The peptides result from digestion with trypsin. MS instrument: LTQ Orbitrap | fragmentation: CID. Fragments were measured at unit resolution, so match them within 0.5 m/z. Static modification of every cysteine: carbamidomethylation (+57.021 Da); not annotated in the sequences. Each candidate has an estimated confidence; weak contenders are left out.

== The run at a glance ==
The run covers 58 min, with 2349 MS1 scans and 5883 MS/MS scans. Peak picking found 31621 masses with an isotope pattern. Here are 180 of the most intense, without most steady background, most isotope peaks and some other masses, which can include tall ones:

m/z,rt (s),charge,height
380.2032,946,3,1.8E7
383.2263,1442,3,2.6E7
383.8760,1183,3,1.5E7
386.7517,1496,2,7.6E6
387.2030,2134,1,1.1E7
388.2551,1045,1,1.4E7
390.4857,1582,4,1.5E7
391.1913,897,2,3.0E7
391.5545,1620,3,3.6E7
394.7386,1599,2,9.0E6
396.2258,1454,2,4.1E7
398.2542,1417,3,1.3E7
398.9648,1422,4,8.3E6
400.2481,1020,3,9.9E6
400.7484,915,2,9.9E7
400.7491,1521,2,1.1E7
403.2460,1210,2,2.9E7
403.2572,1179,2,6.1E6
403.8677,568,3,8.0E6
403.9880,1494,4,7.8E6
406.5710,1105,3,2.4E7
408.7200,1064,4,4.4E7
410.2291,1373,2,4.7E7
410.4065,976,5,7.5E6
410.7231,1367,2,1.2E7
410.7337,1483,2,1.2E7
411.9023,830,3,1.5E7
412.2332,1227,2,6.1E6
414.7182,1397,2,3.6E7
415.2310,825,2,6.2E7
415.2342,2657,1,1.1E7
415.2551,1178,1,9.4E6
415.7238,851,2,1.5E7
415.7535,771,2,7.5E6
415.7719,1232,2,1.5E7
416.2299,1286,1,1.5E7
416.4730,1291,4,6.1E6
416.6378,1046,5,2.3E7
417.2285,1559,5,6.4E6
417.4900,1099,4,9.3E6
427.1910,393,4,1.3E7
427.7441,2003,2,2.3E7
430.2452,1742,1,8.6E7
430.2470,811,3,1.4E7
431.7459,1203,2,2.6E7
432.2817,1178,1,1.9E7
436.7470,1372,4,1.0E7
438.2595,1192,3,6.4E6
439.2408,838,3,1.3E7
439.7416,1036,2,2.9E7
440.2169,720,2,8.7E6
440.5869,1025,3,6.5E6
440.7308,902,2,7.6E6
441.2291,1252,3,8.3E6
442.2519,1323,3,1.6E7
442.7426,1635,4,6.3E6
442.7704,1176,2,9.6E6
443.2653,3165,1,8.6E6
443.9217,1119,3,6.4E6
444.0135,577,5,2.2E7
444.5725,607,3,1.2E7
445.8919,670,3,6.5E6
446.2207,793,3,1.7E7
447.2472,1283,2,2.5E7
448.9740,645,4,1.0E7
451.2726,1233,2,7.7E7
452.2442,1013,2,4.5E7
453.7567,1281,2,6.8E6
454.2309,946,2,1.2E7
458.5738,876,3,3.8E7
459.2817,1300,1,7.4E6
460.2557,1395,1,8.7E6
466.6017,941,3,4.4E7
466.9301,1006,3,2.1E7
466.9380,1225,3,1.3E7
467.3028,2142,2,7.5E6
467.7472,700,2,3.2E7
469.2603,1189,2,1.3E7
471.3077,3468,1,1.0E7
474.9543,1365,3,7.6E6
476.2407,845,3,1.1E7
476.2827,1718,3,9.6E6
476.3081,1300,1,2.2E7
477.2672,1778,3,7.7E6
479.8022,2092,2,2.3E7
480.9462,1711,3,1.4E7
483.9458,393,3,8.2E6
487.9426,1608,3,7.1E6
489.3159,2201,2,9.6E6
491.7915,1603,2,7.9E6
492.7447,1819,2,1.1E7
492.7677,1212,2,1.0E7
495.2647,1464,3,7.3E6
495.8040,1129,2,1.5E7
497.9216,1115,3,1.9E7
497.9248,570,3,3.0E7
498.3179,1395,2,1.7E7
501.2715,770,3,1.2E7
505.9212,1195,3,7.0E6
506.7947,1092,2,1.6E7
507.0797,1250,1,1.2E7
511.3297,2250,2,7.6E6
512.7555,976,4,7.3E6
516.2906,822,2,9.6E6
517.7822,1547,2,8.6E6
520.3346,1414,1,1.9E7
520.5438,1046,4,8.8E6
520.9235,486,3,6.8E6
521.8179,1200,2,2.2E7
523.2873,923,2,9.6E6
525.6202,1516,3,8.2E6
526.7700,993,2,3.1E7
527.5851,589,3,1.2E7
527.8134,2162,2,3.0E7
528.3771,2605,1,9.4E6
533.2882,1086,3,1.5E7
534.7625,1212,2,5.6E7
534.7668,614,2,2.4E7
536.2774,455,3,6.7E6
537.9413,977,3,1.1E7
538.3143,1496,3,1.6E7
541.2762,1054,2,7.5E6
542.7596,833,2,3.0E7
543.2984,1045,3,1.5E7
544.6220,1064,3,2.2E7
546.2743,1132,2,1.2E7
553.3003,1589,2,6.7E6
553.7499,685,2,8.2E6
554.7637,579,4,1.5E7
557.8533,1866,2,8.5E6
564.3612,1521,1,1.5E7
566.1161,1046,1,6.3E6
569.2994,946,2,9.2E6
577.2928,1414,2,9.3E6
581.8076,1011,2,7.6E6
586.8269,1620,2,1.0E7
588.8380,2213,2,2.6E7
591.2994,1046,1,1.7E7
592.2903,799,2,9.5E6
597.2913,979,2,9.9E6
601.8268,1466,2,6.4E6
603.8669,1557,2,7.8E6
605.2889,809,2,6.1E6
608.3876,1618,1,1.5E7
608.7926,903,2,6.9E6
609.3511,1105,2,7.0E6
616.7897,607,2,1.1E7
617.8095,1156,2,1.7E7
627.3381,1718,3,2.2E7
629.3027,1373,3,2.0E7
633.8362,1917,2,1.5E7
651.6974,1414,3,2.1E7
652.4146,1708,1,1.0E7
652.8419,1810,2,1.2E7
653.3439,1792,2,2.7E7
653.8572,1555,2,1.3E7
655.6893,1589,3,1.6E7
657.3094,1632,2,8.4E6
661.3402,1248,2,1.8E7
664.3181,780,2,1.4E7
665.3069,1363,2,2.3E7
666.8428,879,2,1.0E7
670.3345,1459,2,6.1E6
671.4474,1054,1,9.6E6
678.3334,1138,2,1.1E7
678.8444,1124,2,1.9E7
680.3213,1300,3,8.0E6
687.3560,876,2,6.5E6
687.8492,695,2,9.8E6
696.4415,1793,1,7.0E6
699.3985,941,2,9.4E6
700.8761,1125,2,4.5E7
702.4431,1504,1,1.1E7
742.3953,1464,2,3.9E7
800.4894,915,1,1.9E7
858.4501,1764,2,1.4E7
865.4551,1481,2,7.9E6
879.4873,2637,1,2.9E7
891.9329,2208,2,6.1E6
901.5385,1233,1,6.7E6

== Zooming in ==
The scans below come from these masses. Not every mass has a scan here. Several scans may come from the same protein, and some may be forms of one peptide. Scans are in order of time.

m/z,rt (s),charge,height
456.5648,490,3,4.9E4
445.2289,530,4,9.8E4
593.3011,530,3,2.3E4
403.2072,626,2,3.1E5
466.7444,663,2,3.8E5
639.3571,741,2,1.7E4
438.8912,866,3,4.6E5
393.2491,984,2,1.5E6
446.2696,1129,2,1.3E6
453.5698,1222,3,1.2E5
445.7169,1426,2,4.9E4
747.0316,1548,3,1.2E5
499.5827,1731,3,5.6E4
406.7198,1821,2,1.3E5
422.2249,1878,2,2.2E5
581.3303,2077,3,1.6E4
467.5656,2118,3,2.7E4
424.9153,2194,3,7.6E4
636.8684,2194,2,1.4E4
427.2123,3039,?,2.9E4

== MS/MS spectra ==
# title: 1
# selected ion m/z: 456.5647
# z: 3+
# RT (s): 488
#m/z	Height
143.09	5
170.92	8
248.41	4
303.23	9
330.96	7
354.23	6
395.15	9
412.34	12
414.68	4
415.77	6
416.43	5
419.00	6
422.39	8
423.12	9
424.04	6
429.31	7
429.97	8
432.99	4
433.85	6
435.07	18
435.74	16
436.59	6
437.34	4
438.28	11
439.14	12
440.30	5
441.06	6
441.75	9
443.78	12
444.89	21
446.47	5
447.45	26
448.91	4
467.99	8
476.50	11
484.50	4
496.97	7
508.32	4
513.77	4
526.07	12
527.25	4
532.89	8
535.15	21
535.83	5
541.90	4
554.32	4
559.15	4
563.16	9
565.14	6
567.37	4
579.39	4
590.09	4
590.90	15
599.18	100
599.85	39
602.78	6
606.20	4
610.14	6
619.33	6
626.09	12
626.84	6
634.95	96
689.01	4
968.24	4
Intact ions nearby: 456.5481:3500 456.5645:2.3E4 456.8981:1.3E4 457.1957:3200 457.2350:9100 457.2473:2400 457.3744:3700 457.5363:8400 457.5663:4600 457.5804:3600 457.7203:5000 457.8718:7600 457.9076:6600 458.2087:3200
Candidate peptides:
1) M[Oxidation]SQQIGYQLQR (prob. 0.90)
Annotated peaks:
303.23  y2
416.43  y3
354.23  y5 2+
439.14  y7 2+
567.37  y9 2+
467.99  b8-H2O 2+

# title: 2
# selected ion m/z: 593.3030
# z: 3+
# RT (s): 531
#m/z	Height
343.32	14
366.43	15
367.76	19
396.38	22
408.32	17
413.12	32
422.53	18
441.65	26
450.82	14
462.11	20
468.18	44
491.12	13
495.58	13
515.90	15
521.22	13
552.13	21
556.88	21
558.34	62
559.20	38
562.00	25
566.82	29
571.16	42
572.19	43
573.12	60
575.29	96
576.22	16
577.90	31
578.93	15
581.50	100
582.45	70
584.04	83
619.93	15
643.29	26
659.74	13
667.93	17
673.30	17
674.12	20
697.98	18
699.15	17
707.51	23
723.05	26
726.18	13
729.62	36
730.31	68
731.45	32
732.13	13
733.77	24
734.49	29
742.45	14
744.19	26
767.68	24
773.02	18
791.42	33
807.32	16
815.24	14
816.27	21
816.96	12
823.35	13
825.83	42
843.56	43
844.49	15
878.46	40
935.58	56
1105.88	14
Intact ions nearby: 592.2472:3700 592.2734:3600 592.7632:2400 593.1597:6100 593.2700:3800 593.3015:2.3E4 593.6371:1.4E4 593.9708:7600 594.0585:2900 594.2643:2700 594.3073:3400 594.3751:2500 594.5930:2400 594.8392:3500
Candidate peptides:
1) [Acetyl]-M[Oxidation]SGQNSQSGELKRGLK (prob. 0.98)
Annotated peaks:
843.56  y7
422.53  y7 2+
450.82  y8 2+
462.11  b4
791.42  b7
878.46  b8
935.58  b9
468.18  b9 2+
558.34  y10 2+ or b5-H2O
844.49  y7 isotope

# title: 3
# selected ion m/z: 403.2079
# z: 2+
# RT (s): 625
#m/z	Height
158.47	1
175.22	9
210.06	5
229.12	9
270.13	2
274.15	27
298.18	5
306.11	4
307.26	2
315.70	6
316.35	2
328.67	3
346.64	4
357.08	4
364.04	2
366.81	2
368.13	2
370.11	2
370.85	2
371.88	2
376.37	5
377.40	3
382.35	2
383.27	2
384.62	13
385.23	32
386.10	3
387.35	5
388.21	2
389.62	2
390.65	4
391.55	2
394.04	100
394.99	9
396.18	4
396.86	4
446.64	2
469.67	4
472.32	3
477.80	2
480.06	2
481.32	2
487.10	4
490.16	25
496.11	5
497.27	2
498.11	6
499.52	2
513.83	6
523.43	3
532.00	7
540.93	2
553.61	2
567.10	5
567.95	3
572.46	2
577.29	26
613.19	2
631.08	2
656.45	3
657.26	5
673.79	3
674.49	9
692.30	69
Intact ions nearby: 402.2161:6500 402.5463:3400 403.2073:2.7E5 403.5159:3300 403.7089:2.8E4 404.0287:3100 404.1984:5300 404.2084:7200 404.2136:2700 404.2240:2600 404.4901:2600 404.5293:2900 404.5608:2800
Candidate peptides: unidentified

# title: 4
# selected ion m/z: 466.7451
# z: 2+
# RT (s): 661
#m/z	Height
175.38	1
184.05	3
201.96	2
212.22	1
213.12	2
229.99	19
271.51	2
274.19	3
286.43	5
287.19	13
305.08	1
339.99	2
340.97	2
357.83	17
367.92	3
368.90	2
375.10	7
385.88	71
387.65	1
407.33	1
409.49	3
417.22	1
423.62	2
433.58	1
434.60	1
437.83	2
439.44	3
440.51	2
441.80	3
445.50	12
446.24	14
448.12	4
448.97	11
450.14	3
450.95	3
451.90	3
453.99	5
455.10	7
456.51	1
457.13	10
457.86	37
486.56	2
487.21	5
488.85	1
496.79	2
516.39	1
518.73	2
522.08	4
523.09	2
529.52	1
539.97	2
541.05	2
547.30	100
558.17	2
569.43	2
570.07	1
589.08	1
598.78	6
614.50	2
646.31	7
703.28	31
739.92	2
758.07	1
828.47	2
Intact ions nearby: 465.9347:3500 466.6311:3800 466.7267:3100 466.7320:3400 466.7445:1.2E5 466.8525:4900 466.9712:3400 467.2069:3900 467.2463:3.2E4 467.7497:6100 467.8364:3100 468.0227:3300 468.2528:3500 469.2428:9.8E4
Candidate peptides: not identified

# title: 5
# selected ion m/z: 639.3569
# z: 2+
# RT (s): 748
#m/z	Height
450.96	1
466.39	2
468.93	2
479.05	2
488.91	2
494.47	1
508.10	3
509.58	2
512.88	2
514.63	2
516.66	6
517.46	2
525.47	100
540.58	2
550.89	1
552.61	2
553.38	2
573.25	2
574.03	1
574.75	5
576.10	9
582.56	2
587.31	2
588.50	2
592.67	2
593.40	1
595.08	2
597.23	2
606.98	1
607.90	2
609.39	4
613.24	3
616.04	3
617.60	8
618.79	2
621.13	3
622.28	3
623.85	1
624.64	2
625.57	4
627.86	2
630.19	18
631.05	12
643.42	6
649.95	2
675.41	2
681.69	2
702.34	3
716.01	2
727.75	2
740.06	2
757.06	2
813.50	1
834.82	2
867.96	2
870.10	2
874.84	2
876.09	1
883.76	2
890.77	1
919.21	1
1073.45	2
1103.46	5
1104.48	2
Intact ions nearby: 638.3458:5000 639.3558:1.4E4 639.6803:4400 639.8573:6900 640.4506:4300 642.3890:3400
Candidate peptides:
1) M[Oxidation]AKKVQSSLNR (prob. 0.90)
Annotated peaks:
576.10  y5
466.39  y8 2+
702.34  b6
1103.46  b10
630.19  precursor-H2O 2+
1104.48  b10 isotope

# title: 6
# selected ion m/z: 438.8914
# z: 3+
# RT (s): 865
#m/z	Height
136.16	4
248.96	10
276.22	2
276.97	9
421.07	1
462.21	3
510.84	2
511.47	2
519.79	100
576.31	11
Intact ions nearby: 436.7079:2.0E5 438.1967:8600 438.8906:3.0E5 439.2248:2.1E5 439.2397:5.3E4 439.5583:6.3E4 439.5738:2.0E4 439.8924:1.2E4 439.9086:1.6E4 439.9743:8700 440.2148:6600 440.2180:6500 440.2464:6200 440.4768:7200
Candidate peptides:
1) [Acetyl]-M[Oxidation]SRYRSVTTR (prob. 0.60)
Annotated peaks:
276.22  y2
519.79  y8 2+
276.97  b2
510.84  y8-H2O 2+
248.96  a2
136.16  immonium Y

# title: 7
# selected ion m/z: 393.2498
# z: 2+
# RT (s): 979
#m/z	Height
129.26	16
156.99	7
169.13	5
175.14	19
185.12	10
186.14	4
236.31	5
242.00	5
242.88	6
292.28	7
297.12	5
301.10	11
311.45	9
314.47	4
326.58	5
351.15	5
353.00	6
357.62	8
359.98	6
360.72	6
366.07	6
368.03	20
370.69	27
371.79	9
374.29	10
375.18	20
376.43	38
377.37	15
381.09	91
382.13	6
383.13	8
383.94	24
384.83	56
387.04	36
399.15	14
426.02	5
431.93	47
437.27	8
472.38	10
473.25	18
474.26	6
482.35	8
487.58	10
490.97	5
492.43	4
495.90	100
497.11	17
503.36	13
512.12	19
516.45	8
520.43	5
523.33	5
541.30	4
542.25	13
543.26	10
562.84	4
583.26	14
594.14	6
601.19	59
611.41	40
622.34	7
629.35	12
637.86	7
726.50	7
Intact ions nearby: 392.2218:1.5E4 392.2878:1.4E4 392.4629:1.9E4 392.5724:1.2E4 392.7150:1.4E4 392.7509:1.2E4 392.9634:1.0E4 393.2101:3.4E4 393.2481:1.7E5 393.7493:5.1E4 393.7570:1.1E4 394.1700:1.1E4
Candidate peptides:
1) GVLELVR (prob. 0.45)
Annotated peaks:
175.14  y1
387.04  y3
629.35  y5
399.15  b4
512.12  b5
611.41  b6
381.09  b4-H2O
242.00  a3
382.13  b4-H2O isotope

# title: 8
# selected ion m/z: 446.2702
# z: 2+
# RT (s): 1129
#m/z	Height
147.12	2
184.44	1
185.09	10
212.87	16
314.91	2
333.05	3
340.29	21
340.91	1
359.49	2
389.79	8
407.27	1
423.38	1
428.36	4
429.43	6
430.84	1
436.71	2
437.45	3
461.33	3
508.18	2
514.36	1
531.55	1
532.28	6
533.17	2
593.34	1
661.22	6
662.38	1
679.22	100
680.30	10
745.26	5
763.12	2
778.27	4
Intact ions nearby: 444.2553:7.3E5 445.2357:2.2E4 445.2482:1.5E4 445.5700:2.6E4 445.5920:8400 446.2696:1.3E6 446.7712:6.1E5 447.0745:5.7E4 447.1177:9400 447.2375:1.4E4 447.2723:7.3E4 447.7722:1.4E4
Candidate peptides:
1) LVANSFLK (prob. 0.80)
Annotated peaks:
679.22  y6
340.29  y6 2+
778.27  y7
389.79  y7 2+
212.87  b2
745.26  b7
661.22  y6-H2O
185.09  a2
662.38  y6-H2O isotope
680.30  y6 isotope

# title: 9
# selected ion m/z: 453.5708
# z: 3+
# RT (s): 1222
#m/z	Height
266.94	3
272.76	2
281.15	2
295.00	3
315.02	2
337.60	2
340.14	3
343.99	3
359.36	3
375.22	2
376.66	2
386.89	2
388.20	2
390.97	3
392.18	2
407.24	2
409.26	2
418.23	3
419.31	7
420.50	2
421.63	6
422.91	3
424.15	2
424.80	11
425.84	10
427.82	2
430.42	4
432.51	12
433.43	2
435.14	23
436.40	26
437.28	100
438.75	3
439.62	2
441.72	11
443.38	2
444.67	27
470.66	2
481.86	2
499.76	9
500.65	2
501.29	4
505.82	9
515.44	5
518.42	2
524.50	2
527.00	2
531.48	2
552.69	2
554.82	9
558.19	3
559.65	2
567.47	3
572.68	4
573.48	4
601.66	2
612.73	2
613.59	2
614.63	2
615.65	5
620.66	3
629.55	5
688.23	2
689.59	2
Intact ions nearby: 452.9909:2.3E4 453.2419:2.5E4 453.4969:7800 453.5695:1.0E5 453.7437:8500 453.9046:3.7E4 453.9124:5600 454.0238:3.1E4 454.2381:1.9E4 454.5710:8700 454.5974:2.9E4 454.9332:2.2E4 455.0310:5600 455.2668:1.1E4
Candidate peptides:
1) TLDNERAIAINE (prob. 0.98)
Annotated peaks:
375.22  y3

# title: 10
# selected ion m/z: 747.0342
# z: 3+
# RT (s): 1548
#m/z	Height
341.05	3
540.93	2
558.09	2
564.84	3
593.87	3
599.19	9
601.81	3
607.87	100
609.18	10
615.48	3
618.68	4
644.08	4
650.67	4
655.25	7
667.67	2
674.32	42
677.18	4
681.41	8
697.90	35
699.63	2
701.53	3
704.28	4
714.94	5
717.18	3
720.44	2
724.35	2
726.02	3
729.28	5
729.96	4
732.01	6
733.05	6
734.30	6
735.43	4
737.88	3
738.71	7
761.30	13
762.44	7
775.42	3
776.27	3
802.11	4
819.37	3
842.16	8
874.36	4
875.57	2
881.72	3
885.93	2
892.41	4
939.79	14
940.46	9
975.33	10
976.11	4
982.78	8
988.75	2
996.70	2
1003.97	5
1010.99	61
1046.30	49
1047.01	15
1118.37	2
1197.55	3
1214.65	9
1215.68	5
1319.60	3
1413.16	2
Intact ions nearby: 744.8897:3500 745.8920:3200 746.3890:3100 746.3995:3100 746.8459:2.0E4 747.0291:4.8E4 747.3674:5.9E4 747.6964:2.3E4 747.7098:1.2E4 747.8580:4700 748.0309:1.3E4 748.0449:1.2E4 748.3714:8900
Candidate peptides:
1) FQKLTPCLWFDDQAEAAAK (prob. 0.95)
Annotated peaks:
982.78  y17 2+
1046.30  y18 2+
697.90  y18 3+
940.46  b15 2+
1010.99  b17 2+
674.32  y12-NH3 2+ or y12-H2O 2+

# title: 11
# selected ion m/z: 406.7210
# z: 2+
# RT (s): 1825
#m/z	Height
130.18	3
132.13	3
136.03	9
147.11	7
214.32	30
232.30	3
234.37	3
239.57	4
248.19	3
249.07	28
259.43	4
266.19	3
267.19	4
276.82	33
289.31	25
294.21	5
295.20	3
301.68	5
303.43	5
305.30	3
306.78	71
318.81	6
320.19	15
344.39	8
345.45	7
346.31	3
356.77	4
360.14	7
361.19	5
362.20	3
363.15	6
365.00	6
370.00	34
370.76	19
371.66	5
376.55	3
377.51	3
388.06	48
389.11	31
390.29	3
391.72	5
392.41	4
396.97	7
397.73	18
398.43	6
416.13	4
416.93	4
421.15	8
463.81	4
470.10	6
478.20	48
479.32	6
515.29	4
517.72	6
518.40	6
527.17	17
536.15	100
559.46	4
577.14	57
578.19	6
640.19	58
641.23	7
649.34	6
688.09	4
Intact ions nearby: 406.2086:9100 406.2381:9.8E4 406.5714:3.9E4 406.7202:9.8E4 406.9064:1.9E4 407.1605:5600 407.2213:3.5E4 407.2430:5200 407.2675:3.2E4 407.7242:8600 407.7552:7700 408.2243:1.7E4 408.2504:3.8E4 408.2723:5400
Candidate peptides:
1) EFGGKFK (prob. 0.85)
Annotated peaks:
147.11  y1
536.15  y5
276.82  b2
249.07  a2
397.73  precursor-H2O 2+

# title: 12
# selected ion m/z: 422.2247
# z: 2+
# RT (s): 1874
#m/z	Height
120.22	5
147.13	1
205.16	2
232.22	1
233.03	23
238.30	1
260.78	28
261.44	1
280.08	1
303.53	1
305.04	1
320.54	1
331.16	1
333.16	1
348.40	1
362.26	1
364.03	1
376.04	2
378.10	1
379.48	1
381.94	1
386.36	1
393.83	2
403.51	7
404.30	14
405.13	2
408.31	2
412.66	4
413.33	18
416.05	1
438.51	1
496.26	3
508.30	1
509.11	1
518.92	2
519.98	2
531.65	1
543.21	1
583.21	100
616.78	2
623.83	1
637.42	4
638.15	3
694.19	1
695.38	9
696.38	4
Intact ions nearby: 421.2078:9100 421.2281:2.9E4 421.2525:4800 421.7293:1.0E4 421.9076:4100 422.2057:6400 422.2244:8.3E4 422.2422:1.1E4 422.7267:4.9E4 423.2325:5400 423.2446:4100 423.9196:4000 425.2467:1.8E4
Candidate peptides:
1) M[Oxidation]LELGHK (prob. 0.70)
Annotated peaks:
583.21  y5
260.78  b2
233.03  a2
413.33  precursor-H2O 2+

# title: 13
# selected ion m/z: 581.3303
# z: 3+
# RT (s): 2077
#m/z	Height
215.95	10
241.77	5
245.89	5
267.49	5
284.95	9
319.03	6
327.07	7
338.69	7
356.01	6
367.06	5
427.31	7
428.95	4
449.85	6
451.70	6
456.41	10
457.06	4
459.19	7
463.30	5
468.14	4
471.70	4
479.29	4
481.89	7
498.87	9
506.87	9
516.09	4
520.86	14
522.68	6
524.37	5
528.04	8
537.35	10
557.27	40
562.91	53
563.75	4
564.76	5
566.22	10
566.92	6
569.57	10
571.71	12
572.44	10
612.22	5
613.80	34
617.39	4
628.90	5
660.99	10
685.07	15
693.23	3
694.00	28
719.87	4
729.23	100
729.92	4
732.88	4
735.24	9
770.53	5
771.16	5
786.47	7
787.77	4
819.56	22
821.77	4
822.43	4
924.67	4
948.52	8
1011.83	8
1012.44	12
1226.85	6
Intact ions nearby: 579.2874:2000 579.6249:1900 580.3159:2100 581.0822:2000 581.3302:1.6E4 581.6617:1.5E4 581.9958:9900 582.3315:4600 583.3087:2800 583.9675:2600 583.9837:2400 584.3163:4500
Candidate peptides:
1) NGLACITPLSAVVKGNK (prob. 0.90)
Annotated peaks:
1012.44  y10
506.87  y10 2+
557.27  y11 2+
1226.85  y12
613.80  y12 2+
694.00  y13 2+
729.23  y14 2+
284.95  b3
516.09  b5
685.07  y13-H2O 2+
612.22  b6-NH3

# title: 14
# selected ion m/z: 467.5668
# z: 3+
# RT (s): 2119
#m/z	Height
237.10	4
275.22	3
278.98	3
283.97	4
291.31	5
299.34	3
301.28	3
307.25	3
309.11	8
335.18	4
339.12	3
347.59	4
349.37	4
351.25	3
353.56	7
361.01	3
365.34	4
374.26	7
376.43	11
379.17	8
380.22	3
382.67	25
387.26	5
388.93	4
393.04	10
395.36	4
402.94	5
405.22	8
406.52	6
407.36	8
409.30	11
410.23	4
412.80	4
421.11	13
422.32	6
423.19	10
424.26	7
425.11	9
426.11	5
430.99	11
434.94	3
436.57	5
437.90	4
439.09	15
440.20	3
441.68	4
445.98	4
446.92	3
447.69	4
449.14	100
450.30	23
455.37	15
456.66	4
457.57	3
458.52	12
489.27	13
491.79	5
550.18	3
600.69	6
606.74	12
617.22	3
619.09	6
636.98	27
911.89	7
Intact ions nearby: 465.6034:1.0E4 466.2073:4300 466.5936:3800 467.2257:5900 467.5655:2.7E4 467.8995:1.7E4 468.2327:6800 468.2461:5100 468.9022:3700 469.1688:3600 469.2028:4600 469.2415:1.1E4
Candidate peptides: unknown

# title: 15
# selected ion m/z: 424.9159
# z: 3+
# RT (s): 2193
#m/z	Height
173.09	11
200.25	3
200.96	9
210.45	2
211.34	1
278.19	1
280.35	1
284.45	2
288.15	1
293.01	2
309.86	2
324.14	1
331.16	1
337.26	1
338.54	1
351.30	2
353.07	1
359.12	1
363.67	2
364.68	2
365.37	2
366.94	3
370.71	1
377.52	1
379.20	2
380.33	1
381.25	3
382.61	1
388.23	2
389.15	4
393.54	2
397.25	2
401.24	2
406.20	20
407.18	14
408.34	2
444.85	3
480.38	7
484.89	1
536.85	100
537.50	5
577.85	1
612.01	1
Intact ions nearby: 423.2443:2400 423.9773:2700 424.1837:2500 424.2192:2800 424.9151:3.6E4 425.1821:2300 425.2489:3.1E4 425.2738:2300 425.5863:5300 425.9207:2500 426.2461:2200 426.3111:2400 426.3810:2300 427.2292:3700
Candidate peptides:
1) SILAELVRTDR (prob. 0.99)
Annotated peaks:
444.85  y7 2+
480.38  y8 2+
536.85  y9 2+
200.96  b2
173.09  a2

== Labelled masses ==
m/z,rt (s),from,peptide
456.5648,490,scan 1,M[Oxidation]SQQIGYQLQR
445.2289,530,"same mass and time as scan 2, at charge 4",[Acetyl]-M[Oxidation]SGQNSQSGELKRGLK
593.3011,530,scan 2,[Acetyl]-M[Oxidation]SGQNSQSGELKRGLK
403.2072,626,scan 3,unassigned
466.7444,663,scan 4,unassigned
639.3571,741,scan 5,M[Oxidation]AKKVQSSLNR
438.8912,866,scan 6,[Acetyl]-M[Oxidation]SRYRSVTTR (uncertain)
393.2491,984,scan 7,GVLELVR (only a guess)
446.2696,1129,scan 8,LVANSFLK (uncertain)
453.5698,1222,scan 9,TLDNERAIAINE
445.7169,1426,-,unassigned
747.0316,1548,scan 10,FQKLTPCLWFDDQAEAAAK
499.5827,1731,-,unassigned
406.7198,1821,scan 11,EFGGKFK
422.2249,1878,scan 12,M[Oxidation]LELGHK (uncertain)
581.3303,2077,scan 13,NGLACITPLSAVVKGNK
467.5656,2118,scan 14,unassigned
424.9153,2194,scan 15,SILAELVRTDR
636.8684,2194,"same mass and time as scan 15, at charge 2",SILAELVRTDR
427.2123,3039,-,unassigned